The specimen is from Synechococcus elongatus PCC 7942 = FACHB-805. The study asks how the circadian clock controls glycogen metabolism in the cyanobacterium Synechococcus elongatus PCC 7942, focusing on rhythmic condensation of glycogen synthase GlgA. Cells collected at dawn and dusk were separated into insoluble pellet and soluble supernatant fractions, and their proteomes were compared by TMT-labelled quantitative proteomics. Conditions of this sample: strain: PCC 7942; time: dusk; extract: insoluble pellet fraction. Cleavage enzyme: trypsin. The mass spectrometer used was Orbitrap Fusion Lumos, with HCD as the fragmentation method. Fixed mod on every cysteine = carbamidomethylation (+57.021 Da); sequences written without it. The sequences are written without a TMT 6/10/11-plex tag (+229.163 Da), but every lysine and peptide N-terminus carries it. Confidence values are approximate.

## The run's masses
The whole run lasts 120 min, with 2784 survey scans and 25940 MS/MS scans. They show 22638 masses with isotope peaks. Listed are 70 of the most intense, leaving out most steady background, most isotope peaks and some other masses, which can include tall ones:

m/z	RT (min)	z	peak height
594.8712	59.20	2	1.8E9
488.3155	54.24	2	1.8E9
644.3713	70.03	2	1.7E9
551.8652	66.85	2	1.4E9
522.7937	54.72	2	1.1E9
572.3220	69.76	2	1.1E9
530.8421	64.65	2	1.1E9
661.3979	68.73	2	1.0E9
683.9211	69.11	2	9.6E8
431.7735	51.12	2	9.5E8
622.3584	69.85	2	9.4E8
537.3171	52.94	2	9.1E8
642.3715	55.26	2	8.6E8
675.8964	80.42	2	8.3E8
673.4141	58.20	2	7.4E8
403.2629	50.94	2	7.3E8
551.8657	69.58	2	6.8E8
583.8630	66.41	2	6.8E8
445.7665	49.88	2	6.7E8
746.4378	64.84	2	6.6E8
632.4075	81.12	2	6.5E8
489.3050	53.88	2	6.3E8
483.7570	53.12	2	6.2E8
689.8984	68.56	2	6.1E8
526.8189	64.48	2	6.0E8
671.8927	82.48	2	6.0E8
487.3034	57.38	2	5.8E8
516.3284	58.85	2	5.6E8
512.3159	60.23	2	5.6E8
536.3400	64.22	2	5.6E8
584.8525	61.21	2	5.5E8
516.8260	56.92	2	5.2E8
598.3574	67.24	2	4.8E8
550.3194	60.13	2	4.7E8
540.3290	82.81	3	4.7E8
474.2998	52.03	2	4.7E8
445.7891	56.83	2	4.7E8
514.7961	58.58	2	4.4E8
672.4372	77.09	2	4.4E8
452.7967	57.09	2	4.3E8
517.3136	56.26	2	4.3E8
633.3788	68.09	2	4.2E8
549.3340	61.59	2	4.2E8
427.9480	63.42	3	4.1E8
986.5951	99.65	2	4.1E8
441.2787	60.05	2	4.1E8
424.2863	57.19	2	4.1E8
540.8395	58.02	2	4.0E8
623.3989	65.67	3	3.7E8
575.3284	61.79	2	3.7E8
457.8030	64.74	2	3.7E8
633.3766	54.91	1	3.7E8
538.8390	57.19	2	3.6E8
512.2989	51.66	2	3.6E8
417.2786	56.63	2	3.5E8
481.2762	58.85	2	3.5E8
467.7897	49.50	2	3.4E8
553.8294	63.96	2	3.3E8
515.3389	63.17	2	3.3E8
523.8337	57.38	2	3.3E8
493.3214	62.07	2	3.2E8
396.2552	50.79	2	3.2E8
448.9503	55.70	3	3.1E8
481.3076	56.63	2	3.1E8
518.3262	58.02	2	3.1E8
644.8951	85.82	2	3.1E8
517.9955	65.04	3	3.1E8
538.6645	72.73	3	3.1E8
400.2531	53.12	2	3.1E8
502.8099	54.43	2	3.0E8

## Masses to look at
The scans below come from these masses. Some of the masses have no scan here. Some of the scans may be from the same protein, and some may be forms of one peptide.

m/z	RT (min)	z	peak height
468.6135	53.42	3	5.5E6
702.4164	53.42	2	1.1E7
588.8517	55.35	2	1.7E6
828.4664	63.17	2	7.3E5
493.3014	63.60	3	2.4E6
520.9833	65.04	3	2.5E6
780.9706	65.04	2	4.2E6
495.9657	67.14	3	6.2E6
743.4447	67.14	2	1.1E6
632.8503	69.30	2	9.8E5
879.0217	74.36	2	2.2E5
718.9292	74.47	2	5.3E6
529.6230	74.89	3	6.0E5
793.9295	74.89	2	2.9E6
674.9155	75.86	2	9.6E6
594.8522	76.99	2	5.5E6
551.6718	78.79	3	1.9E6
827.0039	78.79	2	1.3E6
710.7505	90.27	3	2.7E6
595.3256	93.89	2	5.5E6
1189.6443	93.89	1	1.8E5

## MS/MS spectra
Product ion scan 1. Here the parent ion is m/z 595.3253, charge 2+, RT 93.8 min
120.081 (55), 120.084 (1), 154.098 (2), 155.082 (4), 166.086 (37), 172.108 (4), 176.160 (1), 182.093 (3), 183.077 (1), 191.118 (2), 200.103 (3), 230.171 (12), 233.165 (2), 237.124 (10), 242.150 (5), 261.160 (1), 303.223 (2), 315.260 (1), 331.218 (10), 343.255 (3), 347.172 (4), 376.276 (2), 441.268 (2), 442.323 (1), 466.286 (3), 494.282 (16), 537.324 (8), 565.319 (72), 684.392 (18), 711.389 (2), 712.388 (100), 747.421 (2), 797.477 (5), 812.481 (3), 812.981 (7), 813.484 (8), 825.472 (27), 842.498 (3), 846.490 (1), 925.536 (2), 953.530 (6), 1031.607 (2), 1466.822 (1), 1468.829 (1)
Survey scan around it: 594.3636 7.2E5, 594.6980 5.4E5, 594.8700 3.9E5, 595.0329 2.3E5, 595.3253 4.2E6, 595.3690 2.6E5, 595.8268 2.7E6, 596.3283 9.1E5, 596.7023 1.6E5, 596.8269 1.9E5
Match: TYAFLQAF (confidence 99%)
Explained peaks: Imm-F 120.081, y1 166.086, internal QA-CO 172.108, internal QA 200.103, tag ion 230.171, internal FL-CO 233.165, y2 237.124, internal LQ 242.150, internal FL 261.160, a1 303.223, b1 331.218, y3-H2O 347.172, a2 466.286, b2 494.282, a3 537.324, b3 565.319, a4 684.392, b4 712.388, a5 797.477, b5 825.472, a6 925.536, b6 953.530

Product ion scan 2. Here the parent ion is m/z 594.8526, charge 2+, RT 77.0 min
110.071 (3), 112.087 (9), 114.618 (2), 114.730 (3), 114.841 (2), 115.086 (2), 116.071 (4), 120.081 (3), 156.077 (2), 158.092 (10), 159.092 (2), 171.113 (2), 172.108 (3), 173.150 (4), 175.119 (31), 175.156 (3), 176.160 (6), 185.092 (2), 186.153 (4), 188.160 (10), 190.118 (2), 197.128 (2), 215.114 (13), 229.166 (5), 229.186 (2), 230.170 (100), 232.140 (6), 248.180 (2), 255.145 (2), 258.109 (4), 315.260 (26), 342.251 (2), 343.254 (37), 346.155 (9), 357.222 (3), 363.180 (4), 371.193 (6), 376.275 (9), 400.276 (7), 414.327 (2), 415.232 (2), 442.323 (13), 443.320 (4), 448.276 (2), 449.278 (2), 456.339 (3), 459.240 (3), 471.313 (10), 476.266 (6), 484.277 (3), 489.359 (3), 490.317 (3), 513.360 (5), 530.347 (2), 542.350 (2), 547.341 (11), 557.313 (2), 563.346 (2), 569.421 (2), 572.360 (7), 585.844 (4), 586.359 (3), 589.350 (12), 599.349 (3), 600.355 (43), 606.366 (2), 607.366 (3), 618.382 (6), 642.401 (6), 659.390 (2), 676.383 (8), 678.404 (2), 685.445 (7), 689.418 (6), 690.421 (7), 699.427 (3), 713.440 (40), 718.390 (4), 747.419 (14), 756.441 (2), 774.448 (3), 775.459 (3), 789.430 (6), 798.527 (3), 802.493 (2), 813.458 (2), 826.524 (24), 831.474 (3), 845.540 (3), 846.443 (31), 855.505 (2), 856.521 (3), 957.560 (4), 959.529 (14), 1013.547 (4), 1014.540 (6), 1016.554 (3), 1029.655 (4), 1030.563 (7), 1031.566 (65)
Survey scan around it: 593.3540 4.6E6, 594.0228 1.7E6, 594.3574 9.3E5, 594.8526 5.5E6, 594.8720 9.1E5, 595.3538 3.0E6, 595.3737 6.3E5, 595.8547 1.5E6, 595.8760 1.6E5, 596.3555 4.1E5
Match: LGAEILMGR (confidence 99%)
Explained peaks: Imm-R-NH3 112.087, y1-NH3 158.092, y1 175.119, y2-NH3 215.114, tag ion 230.170, y2 232.140, internal GAE 258.109, a1 315.260, b1 343.254, y3-NH3 346.155, y3 363.180, internal GAEI 371.193, b2 400.276, internal ILMG 415.232, a3 443.320, y4-NH3 459.240, b3 471.313, y4 476.266, a4 572.360, parent-H2O^2 585.844, y5 589.350, b4 600.355, a5 685.445, b5 713.440, y6 718.390, y7 789.430, a6 798.527, b6 826.524, y8 846.443, b7 957.560
Probable co-eluting peptide: LVAEGNK (2+, m/z 594.87): y1 376.275, b2 442.323, y2 490.317, b3 513.360, y3 547.341, b4 642.401, y4 676.383, b5 699.427, y5 747.419, b6 813.458

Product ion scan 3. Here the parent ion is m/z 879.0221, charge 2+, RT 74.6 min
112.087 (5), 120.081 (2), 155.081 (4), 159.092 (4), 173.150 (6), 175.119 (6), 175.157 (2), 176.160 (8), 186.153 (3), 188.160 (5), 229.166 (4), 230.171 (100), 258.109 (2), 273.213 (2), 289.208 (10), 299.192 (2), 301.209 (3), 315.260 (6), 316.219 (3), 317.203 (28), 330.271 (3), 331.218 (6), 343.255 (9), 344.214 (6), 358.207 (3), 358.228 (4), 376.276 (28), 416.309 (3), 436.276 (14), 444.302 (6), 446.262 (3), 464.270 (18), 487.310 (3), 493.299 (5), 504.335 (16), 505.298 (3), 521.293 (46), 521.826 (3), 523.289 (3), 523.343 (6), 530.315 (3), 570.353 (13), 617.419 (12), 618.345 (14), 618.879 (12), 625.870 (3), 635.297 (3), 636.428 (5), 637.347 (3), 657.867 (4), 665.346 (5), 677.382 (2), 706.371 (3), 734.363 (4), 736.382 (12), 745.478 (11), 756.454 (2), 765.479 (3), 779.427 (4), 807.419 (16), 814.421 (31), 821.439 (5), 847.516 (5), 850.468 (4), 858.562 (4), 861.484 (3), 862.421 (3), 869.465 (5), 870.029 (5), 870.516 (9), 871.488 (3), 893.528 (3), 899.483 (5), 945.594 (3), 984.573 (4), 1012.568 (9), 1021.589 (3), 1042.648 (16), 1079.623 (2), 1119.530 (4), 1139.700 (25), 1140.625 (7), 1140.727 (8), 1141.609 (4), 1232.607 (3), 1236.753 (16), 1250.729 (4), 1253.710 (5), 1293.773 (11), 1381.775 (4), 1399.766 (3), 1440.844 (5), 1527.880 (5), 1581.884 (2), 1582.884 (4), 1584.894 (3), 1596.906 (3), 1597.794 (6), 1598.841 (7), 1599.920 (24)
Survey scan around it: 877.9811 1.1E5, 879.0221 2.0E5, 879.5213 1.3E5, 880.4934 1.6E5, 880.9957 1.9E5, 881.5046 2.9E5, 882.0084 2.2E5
Match: SFGPPPSLQLQK (confidence 99%)
Explained peaks: Imm-F 120.081, internal GP 155.081, tag ion 230.171, a1 289.208, b1 317.203, y1 376.276, a2 436.276, b2-H2O 446.262, b2 464.270, y2-NH3 487.310, a3 493.299, y2 504.335, b3 521.293, y7^2 521.826, internal PPSLQ 523.289, y8^2 570.353, y3 617.419, b4 618.345, y9^2 618.879, y4 745.478, y5 858.562, parent-NH3^2 870.516, a7 871.488, b7 899.483, y6 945.594, a8 984.573, b8 1012.568, y7 1042.648, y8 1139.700, b9 1140.625, y9 1236.753, b10 1253.710, y10 1293.773, b11 1381.775, y11 1440.844

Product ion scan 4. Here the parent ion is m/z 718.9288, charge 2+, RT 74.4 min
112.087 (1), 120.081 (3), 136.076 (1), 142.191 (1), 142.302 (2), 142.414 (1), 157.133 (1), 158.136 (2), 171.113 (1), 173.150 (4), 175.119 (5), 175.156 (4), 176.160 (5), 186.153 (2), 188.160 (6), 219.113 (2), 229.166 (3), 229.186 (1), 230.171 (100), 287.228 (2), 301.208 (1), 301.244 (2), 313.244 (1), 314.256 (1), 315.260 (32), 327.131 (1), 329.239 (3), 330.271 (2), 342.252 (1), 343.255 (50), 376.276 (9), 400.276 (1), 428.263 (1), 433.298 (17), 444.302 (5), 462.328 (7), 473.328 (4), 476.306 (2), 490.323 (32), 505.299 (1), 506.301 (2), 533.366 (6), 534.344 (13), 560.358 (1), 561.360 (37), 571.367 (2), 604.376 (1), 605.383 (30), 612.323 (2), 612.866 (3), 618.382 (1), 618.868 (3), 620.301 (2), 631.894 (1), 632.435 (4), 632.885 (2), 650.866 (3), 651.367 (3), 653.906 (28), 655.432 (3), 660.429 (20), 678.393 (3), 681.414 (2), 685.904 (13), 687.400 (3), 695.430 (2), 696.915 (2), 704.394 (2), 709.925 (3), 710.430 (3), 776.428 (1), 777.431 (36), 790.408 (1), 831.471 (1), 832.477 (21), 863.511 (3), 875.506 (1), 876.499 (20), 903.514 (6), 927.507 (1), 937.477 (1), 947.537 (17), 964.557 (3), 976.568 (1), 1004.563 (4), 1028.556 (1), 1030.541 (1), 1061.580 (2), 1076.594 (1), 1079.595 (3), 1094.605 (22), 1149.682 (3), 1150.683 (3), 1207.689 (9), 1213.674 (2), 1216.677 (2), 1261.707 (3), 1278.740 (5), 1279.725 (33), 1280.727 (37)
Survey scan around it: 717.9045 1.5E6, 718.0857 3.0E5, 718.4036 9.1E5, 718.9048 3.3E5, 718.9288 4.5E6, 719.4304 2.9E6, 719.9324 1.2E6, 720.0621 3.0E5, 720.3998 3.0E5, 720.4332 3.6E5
Match: LFAVGDATGK (confidence 99%)
Explained peaks: Imm-F 120.081, internal AV 171.113, internal FA 219.113, tag ion 230.171, a1 315.260, b1 343.255, y1 376.276, y2 433.298, a2 462.328, b2 490.323, a3 533.366, y3 534.344, b3 561.360, y4 605.383, a4 632.435, b4 660.429, parent-H2O^2 709.925, parent-H2O^2 isotope 710.430, y6 777.431, b6 832.477, y7 876.499, b7 903.514, y8 947.537, a8 976.568, b8 1004.563, b9 1061.580, y9-H2O 1076.594, y9 1094.605

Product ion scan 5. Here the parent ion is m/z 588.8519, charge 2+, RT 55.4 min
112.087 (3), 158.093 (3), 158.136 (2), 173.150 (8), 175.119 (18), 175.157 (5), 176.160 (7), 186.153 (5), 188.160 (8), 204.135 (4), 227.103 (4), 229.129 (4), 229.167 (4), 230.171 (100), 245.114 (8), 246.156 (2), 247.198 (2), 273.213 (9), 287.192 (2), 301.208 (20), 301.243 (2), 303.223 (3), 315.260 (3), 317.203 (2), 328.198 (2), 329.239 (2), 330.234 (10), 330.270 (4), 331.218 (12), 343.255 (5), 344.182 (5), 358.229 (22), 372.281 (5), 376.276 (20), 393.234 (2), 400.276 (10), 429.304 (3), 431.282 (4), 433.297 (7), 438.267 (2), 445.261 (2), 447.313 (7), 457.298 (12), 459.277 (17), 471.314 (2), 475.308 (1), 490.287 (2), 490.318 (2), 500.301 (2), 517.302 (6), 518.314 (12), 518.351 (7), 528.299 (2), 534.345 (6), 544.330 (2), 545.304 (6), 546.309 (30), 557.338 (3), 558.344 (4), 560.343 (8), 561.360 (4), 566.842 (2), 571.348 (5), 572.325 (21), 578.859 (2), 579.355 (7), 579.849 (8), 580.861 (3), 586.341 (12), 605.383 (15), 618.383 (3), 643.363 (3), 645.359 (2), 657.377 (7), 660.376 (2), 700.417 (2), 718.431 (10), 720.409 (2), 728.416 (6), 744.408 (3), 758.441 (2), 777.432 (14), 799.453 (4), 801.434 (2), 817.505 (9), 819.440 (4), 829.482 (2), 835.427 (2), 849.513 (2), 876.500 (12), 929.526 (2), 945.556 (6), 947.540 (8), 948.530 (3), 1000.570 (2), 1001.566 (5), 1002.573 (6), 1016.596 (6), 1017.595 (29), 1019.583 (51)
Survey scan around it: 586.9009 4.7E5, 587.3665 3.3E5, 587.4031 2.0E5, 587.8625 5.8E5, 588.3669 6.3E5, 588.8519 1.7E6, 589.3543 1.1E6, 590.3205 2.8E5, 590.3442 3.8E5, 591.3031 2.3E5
Compared with scan 4, the neutral mass is about 260.15 Da lighter. The peaks in common include that scan's y1, y2, y3, y4, y6 and y7. Shifted by that mass: scan 4's b3 to 301.208 (b1 here), b4 to 400.276 (b2 here), b6 to 572.325 (b4 here), b7 to 643.363 (b5 here), b8 to 744.408 (b6 here).
Match: AVGDATGK (confidence 99%)
Explained peaks: tag ion 230.171, a1 273.213, b1 301.208, a2 372.281, y1 376.276, b2 400.276, a3 429.304, y2 433.297, b3 457.298, y3 534.345, a4 544.330, b4 572.325, parent-H2O^2 579.849, y4 605.383, b5 643.363, y5 720.409, b6 744.408, y6 777.432, b7 801.434, y7 876.500

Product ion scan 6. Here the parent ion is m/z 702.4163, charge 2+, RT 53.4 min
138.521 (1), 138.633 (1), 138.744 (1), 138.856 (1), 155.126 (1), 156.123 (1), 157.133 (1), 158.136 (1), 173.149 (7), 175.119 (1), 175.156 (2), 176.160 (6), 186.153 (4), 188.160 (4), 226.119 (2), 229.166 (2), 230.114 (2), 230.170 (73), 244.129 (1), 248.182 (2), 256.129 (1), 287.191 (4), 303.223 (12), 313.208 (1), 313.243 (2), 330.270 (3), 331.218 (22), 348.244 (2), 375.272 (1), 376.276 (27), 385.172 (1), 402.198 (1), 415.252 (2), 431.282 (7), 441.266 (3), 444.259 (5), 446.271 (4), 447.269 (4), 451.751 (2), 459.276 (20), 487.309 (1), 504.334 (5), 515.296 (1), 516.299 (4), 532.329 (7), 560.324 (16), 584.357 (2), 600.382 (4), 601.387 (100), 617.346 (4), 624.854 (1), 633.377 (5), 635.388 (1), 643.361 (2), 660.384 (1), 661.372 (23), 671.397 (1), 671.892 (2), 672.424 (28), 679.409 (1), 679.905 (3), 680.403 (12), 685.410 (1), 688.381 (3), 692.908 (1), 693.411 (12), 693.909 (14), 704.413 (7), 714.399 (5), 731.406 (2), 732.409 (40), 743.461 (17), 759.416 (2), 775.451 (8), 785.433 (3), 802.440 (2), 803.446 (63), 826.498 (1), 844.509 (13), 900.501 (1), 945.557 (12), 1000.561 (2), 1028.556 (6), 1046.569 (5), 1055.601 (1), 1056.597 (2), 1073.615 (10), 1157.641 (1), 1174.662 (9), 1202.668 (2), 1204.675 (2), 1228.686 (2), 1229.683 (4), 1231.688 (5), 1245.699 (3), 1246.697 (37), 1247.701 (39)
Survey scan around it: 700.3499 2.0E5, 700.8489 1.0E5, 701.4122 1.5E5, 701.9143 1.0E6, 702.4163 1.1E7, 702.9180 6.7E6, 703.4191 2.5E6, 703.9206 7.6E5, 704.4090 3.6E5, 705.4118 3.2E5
Match: TQTTAAPQK (confidence 99%)
Explained peaks: internal PQ 226.119, internal QT 230.114, tag ion 230.170, internal TAA 244.129, a1 303.223, b1 331.218, y1 376.276, internal QTTA 402.198, a2 431.282, b2-H2O 441.266, b2 459.276, y2-NH3 487.309, y2 504.334, a3 532.329, b3 560.324, y3-NH3 584.357, y3 601.387, a4 633.377, b4-H2O 643.361, b4 661.372, y4 672.424, parent-H2O^2 693.411, parent-NH3^2 693.909, a5 704.413, b5-H2O 714.399, b5 732.409, y5 743.461, a6 775.451, b6-H2O 785.433, b6 803.446, y6-H2O 826.498, y6 844.509, b7 900.501, y7 945.557, a8 1000.561, b8 1028.556, y8-H2O 1055.601, y8-NH3 1056.597, y8 1073.615

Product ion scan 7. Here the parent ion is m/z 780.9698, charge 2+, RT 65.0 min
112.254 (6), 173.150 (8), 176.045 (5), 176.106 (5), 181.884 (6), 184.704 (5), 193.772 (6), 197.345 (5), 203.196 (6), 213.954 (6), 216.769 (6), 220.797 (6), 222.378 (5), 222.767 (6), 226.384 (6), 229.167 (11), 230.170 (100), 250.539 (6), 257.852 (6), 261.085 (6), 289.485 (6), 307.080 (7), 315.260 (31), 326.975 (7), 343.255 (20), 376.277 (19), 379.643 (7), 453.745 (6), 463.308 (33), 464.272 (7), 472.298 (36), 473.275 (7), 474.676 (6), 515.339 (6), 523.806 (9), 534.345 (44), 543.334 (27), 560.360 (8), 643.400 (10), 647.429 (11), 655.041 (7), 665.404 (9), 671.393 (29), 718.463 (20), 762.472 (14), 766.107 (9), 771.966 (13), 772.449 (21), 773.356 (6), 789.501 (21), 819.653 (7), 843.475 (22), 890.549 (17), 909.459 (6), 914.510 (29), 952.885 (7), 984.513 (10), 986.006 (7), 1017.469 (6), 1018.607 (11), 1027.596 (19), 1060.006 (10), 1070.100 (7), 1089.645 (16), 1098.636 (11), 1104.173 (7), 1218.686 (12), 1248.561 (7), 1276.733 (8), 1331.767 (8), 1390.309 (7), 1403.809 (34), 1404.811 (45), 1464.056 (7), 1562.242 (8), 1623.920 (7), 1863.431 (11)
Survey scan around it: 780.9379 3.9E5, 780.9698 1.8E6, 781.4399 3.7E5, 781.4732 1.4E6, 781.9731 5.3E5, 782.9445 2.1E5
Match: IEAQTAAIASK (confidence 99%)
Explained peaks: tag ion 230.170, a1 315.260, b1 343.255, y1 376.277, y2 463.308, b2 472.298, a3 515.339, y3 534.345, b3 543.334, a4 643.400, y4 647.429, b4 671.393, y5 718.463, parent-H2O^2 771.966, b5 772.449, y6 789.501, b6 843.475, y7 890.549, b7 914.510, y8 1018.607, b8 1027.596, y9 1089.645, b9 1098.636, y10 1218.686

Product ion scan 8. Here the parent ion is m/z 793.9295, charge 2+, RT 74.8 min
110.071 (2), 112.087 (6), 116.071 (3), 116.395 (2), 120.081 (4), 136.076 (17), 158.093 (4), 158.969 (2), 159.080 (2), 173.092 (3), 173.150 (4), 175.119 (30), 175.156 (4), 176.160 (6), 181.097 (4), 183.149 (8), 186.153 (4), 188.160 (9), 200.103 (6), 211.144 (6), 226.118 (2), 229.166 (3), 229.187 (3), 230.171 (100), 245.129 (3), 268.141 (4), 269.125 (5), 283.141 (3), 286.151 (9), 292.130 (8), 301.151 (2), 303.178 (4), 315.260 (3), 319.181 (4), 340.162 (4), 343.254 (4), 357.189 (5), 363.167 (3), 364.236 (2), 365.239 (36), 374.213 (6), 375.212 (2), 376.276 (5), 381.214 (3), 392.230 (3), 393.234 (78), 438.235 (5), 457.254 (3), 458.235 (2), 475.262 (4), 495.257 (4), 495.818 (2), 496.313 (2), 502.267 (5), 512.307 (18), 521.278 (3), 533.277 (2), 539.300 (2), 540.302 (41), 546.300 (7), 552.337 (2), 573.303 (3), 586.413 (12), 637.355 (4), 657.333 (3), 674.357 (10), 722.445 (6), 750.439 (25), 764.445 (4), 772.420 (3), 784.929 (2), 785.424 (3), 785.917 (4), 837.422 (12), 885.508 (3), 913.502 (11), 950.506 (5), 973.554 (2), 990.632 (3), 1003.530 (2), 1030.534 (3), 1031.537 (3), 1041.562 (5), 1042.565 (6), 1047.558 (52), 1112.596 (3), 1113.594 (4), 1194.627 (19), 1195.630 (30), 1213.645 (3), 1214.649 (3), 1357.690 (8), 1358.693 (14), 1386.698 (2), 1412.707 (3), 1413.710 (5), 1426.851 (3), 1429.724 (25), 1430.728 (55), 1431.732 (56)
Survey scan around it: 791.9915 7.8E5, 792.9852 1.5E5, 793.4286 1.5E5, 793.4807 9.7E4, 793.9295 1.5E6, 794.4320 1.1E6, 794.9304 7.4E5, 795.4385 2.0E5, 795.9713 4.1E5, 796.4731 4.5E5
Match: YFPIYQATAQR (confidence 99%)
Explained peaks: Imm-R-NH3 112.087, Imm-F 120.081, Imm-Y 136.076, y1-NH3 158.093, internal AT 173.092, y1 175.119, internal PI-CO 183.149, internal QA 200.103, internal PI 211.144, tag ion 230.171, internal FP 245.129, internal QAT-H2O 283.141, y2-NH3 286.151, internal YQ 292.130, internal QAT 301.151, y2 303.178, y3-NH3 357.189, internal YQA 363.167, a1 365.239, y3 374.213, y3 isotope 375.212, b1 393.234, y4-H2O 457.254, y4-NH3 458.235, y4 475.262, internal PIYQ 502.267, a2 512.307, internal FPIY 521.278, b2 540.302, y5 546.300, internal PIYQA 573.303, b3 637.355, y6-NH3 657.333, y6 674.357, a4 722.445, b4 750.439, parent-H2O^2 784.929, parent-NH3^2 785.424, parent-NH3^2 isotope 785.917, y7 837.422, a5 885.508, b5 913.502, y8 950.506, y9-NH3 1030.534, y9-NH3 isotope 1031.537, b6 1041.562, b6 isotope 1042.565, y9 1047.558, b7 1112.596, b7 isotope 1113.594, y10 1194.627, b8-H2O 1195.630, b8 1213.645, b8 isotope 1214.649

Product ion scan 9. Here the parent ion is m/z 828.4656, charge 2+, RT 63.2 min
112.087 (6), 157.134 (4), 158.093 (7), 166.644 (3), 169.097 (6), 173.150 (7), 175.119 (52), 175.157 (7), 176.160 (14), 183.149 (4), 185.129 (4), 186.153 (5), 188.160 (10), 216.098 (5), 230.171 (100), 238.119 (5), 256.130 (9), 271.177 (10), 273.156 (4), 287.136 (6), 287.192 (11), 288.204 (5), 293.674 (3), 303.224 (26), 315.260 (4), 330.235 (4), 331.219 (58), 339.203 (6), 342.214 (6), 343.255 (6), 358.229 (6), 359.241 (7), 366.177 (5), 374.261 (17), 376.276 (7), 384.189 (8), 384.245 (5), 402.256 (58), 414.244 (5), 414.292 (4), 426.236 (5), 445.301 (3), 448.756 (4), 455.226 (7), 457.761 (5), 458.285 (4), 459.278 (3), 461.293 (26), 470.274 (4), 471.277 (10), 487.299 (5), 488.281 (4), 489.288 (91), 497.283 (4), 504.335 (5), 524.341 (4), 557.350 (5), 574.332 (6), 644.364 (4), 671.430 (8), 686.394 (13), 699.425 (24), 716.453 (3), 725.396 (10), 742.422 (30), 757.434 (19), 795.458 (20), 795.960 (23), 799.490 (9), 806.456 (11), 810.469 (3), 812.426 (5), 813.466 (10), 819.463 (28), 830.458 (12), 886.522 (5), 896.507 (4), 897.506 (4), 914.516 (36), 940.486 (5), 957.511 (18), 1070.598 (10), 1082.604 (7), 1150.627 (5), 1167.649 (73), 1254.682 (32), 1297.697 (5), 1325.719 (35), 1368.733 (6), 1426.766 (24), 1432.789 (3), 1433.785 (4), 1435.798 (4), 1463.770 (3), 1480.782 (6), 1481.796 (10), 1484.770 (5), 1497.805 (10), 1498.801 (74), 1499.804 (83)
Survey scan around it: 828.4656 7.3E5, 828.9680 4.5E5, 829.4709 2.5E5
Match: TASPLQSPASQALR (confidence 99%)
Explained peaks: Imm-R-NH3 112.087, internal AL-CO 157.134, y1-NH3 158.093, internal PA 169.097, y1 175.119, internal AL 185.129, internal QS 216.098, tag ion 230.171, internal ASP-H2O 238.119, internal ASP 256.130, y2-NH3 271.177, internal ASQ 287.136, y2 288.204, a1 303.224, b1 331.219, internal PLQ 339.203, y3-NH3 342.214, y3 359.241, a2 374.261, internal QSPA 384.189, b2-H2O 384.245, b2 402.256, internal SPLQ 426.236, internal PASQA 455.226, a3 461.293, y4-NH3 470.274, b3-H2O 471.277, y4 487.299, b3 489.288, y5 574.332, a5 671.430, b5 699.425, y7-NH3 725.396, y7 742.422, y8-NH3 812.426, parent-H2O^2 819.463, a7 886.522, b7-H2O 896.507, b7-H2O isotope 897.506, b7 914.516, y9-NH3 940.486, y9 957.511, y10 1070.598, b9 1082.604, y11-NH3 1150.627, y11 1167.649, y12 1254.682, b11 1297.697, y13 1325.719, b12 1368.733

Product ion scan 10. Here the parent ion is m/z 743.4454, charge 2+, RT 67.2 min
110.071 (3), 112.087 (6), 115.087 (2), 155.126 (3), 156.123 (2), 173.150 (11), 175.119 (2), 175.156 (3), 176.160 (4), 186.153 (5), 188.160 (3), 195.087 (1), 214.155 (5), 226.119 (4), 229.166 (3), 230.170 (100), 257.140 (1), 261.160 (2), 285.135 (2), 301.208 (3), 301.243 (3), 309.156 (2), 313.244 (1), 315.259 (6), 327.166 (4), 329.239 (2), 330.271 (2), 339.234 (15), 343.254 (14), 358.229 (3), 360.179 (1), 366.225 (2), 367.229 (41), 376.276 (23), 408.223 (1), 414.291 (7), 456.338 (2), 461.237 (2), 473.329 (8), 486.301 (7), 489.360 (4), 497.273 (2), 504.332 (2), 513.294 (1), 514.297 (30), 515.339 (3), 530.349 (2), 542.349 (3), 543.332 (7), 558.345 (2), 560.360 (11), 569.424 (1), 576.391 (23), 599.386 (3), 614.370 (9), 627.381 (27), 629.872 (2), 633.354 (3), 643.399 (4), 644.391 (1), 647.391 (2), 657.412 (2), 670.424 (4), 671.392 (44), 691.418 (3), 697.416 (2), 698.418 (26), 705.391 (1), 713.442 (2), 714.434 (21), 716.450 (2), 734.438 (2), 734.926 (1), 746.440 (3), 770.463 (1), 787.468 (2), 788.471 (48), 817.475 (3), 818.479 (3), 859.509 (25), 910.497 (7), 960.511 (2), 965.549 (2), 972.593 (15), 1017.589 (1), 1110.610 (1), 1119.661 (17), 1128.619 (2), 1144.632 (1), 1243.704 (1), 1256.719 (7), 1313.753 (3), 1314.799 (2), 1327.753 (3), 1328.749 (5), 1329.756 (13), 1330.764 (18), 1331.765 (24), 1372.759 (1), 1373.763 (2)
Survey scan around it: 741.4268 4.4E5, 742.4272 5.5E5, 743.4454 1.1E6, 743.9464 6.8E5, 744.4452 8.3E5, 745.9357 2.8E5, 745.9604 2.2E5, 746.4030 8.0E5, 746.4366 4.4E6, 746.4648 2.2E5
Match: HFLAPDSLK (confidence 99%)
Explained peaks: Imm-H 110.071, tag ion 230.170, internal FL 261.160, a1 339.234, b1 367.229, y1 376.276, a2 486.301, y2 489.360, b2 514.297, y3 576.391, a3 599.386, b3 627.381, a4 670.424, y4 691.418, b4 698.418, parent-H2O^2 734.438, parent-NH3^2 734.926, y5-H2O 770.463, y5 788.471, y6 859.509, b6 910.497, y7 972.593, b8 1110.610, y8 1119.661

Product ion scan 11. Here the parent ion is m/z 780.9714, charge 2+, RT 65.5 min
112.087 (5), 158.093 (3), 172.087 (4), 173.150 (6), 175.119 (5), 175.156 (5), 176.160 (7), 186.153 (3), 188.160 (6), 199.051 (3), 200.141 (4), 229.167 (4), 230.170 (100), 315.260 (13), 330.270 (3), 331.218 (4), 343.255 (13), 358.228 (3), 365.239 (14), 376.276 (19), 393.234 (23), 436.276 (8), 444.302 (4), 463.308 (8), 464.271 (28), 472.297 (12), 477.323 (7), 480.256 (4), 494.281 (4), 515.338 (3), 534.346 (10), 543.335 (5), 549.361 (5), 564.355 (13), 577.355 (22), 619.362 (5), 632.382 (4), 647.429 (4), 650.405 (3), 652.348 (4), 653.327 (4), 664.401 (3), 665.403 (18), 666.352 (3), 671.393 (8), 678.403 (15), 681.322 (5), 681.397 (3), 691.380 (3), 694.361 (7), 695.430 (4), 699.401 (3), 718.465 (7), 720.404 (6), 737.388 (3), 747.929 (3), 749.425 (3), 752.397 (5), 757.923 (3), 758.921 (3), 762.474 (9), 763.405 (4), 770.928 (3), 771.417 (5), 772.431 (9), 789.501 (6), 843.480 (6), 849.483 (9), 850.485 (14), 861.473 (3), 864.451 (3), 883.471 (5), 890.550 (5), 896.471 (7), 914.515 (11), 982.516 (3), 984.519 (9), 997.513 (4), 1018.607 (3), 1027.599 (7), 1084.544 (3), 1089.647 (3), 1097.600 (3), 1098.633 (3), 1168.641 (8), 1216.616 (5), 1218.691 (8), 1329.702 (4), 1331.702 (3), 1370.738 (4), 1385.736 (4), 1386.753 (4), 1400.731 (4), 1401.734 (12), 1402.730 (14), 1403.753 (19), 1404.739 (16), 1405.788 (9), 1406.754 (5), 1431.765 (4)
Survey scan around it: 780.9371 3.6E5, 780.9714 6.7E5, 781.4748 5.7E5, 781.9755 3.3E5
Same precursor as scan 7. Shared peaks include that scan's y3, y4, y5, y6, y7, y8, y9 and y10.
Match: IEAQTAAIASK (confidence 99%)
Explained peaks: tag ion 230.170, a1 315.260, b1 343.255, y1 376.276, a2 444.302, y2 463.308, b2 472.297, a3 515.338, y3 534.346, b3 543.335, y4 647.429, b4 671.393, y5 718.465, y6 789.501, b6 843.480, y7 890.550, b7 914.515, y8 1018.607, b8 1027.599, y9 1089.647, b9 1098.633, b10-NH3 1168.641, y10 1218.691

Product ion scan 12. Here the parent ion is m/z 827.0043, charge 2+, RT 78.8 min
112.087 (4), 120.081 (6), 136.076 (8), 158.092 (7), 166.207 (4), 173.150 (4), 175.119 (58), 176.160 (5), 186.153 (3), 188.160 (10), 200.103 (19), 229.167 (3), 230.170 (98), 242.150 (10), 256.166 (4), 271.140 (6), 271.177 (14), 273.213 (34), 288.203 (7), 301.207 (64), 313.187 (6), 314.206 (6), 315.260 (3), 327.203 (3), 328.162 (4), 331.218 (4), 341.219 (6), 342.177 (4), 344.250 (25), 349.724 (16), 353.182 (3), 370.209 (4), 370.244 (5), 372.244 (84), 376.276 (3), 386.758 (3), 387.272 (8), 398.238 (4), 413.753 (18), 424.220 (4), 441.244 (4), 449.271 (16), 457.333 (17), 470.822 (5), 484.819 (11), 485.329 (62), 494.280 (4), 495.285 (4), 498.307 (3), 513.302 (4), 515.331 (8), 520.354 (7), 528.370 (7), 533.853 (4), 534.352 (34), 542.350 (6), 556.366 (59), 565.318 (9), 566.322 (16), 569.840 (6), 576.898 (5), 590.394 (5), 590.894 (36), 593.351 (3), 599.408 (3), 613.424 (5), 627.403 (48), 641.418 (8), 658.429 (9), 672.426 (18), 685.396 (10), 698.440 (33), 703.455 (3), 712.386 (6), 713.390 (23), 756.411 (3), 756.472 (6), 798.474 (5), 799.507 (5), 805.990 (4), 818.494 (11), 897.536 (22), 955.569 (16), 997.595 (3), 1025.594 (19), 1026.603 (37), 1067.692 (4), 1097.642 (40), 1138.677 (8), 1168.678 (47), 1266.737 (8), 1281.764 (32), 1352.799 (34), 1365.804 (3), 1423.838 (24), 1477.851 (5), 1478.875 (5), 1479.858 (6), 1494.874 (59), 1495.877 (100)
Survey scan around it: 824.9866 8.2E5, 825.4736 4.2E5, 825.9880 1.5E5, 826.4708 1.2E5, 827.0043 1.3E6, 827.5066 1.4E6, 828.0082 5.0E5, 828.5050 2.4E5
Match: AALAAAQAQLQVLR (confidence 99%)
Explained peaks: Imm-R-NH3 112.087, y1-NH3 158.092, y1 175.119, internal AQ 200.103, tag ion 230.170, internal QL 242.150, internal ALA 256.166, internal AAQ 271.140, y2-NH3 271.177, a1 273.213, y2 288.203, b1 301.207, internal AQL 313.187, internal ALAA 327.203, internal QAQ 328.162, internal LQV 341.219, internal AAAQ 342.177, a2 344.250, internal QLQ 370.209, y3-NH3 370.244, b2 372.244, y3 387.272, internal QAQL 441.244, a3 457.333, b3 485.329, y4-NH3 498.307, y4 515.331, a4 528.370, b4 556.366, a5 599.408, b5 627.403, b6 698.440, y6 756.472, parent-NH3^2 818.494, b8 897.536, y8 955.569, a9 997.595, b9 1025.594, y9 1026.603, y10 1097.642, b10 1138.677, y11 1168.678, b11 1266.737, y12 1281.764, y13 1352.799, b12 1365.804

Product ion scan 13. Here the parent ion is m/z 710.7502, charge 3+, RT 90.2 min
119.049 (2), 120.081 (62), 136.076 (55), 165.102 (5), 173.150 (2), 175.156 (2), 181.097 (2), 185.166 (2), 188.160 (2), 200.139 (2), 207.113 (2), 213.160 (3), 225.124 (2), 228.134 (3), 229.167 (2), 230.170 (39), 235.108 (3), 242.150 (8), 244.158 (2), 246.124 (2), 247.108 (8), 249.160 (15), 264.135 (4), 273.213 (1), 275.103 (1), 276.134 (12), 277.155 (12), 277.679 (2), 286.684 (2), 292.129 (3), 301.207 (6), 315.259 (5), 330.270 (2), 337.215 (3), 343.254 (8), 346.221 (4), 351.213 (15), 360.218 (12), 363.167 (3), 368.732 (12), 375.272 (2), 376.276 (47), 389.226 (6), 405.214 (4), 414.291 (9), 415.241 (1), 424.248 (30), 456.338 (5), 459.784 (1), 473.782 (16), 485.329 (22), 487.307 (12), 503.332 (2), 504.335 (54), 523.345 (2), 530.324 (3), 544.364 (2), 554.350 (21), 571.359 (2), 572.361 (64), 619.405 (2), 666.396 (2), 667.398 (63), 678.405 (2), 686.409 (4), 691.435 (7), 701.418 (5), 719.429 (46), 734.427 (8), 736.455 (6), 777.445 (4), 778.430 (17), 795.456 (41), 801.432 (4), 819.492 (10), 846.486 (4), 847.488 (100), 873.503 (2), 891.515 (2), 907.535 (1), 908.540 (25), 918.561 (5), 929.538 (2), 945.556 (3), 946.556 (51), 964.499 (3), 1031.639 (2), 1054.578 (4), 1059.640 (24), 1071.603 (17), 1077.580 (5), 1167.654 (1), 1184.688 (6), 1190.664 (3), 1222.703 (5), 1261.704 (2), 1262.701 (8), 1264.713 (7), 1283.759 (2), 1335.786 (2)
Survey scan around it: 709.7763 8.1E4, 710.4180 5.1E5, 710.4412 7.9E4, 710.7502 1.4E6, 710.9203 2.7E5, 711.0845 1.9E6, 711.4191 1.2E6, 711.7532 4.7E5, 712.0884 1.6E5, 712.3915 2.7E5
Match: ALASFQVLYLQYQK (confidence 99%)
Explained peaks: Imm-F 120.081, Imm-Y 136.076, internal VL-CO 185.166, internal QV-CO 200.139, internal SF-CO 207.113, internal VL 213.160, internal QV 228.134, tag ion 230.170, internal SF 235.108, internal LQ 242.150, y2-NH3^2 244.158, internal LY-CO 249.160, internal QY-CO 264.135, a1 273.213, internal FQ 276.134, internal LY 277.155, internal QY 292.129, b1 301.207, internal SFQ 363.167, y1 376.276, internal YLQ 405.214, b2 414.291, b3 485.329, y2-NH3 487.307, y2 504.335, a4 544.364, b4-H2O 554.350, b4 572.361, y3 667.398, a5 691.435, b5-H2O 701.418, b5 719.429, y4-H2O 777.445, y4-NH3 778.430, y4 795.456, a6 819.492, b6 847.488, y5-NH3 891.515, y5 908.540, a7 918.561, b7-NH3 929.538, b7 946.556, a8 1031.639, y6-NH3 1054.578, b8 1059.640, y6 1071.603, y7-NH3 1167.654, y7 1184.688, b9 1222.703, y8 1283.759, b10 1335.786

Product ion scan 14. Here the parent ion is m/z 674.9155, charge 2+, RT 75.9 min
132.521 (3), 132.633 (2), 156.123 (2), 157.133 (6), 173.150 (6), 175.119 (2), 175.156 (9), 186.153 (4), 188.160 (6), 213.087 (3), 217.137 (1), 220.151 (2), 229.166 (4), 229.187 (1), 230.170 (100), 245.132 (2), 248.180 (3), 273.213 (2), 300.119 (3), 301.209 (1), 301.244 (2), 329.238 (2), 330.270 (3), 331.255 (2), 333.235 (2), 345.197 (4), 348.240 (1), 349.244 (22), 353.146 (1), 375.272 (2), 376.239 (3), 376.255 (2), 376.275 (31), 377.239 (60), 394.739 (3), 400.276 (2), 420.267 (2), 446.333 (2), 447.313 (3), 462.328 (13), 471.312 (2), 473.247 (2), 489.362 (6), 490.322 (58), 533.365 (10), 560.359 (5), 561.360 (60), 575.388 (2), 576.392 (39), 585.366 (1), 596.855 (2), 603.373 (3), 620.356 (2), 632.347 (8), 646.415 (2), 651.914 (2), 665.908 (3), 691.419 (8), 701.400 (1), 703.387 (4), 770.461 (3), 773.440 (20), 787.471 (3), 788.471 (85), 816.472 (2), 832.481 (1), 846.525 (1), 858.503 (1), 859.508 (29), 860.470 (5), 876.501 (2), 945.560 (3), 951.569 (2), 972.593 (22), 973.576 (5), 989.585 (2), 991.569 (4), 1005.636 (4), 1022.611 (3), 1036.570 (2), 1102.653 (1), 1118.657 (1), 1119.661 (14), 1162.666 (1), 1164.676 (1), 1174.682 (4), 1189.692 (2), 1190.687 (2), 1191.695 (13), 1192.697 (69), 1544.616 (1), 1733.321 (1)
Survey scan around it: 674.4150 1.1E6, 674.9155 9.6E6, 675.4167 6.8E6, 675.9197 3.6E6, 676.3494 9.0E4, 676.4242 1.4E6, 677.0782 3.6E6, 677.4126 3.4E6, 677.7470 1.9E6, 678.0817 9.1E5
Against scan 10, the neutral mass is about 137.06 Da lighter. Recurring here: that scan's y1, y2, y3, y4, y5, y6 and y7. Moved by the same mass: scan 10's b2 to 377.239 (b1 here), b3 to 490.322 (b2 here), b4 to 561.360 (b3 here), b6 to 773.440 (b5 here).
Match: FLAPDSLK (confidence 99%)
Explained peaks: internal PD 213.087, tag ion 230.170, internal PDS 300.119, a1 349.244, y1 376.275, b1 377.239, y5^2 394.739, a2 462.328, y2 489.362, b2 490.322, a3 533.365, b3 561.360, y3 576.392, parent-H2O^2 665.908, y4 691.419, y5-H2O 770.461, b5 773.440, y5 788.471, a6 832.481, y6 859.508, b6 860.470, y7 972.593

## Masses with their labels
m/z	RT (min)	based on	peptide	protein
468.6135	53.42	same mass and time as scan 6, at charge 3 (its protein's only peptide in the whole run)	TQTTAAPQK	HesB/YadR/YfhF (Q31PT0) (rests on one peptide)
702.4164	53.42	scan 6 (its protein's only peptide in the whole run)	TQTTAAPQK	HesB/YadR/YfhF (Q31PT0) (rests on one peptide)
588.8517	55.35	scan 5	AVGDATGK	Dihydrolipoyl dehydrogenase (Q31NZ1)
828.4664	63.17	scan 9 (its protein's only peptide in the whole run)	TASPLQSPASQALR	Uncharacterized protein (Q31NA2) (rests on one peptide)
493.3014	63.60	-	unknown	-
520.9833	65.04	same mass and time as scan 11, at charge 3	IEAQTAAIASK	glyS
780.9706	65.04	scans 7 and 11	IEAQTAAIASK	glyS
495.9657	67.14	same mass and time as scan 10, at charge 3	HFLAPDSLK	dps
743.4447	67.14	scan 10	HFLAPDSLK	dps
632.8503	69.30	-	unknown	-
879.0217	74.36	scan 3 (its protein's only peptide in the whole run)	SFGPPPSLQLQK	Putative nickel insertion protein (A0A0H3K407) (rests on one peptide)
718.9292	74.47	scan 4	LFAVGDATGK	Dihydrolipoyl dehydrogenase (Q31NZ1)
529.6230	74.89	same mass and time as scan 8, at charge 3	YFPIYQATAQR	glyS
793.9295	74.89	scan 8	YFPIYQATAQR	glyS
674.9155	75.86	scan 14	FLAPDSLK	dps
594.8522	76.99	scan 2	LGAEILMGR	Dihydrolipoyl dehydrogenase (Q31NZ1)
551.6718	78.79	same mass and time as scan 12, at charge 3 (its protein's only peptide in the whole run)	AALAAAQAQLQVLR	Secretion protein HlyD (Q31QT4) (rests on one peptide)
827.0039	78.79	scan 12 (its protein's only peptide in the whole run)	AALAAAQAQLQVLR	Secretion protein HlyD (Q31QT4) (rests on one peptide)
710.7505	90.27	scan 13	ALASFQVLYLQYQK	dps
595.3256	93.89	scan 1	TYAFLQAF	DUF3887 domain-containing protein (Q31QP4)
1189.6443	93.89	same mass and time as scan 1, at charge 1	TYAFLQAF	DUF3887 domain-containing protein (Q31QP4)

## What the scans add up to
- Scans 2, 4 and 5: 3 peptides of Dihydrolipoyl dehydrogenase (Synpcc7942_1198, Q31NZ1). These scans cover residues 110-118 and 319-328 of its 479 residues.
- Scans 7, 8 and 11: 2 peptides of Glycine--tRNA ligase beta subunit (glyS, Q31SB9). These scans cover residues 226-236 and 287-297 of its 728 residues.
- Scans 10, 13 and 14: 3 peptides of DNA protection during starvation protein (dps, Q55024). These scans cover residues 35-48 and 166-174 of its 176 residues.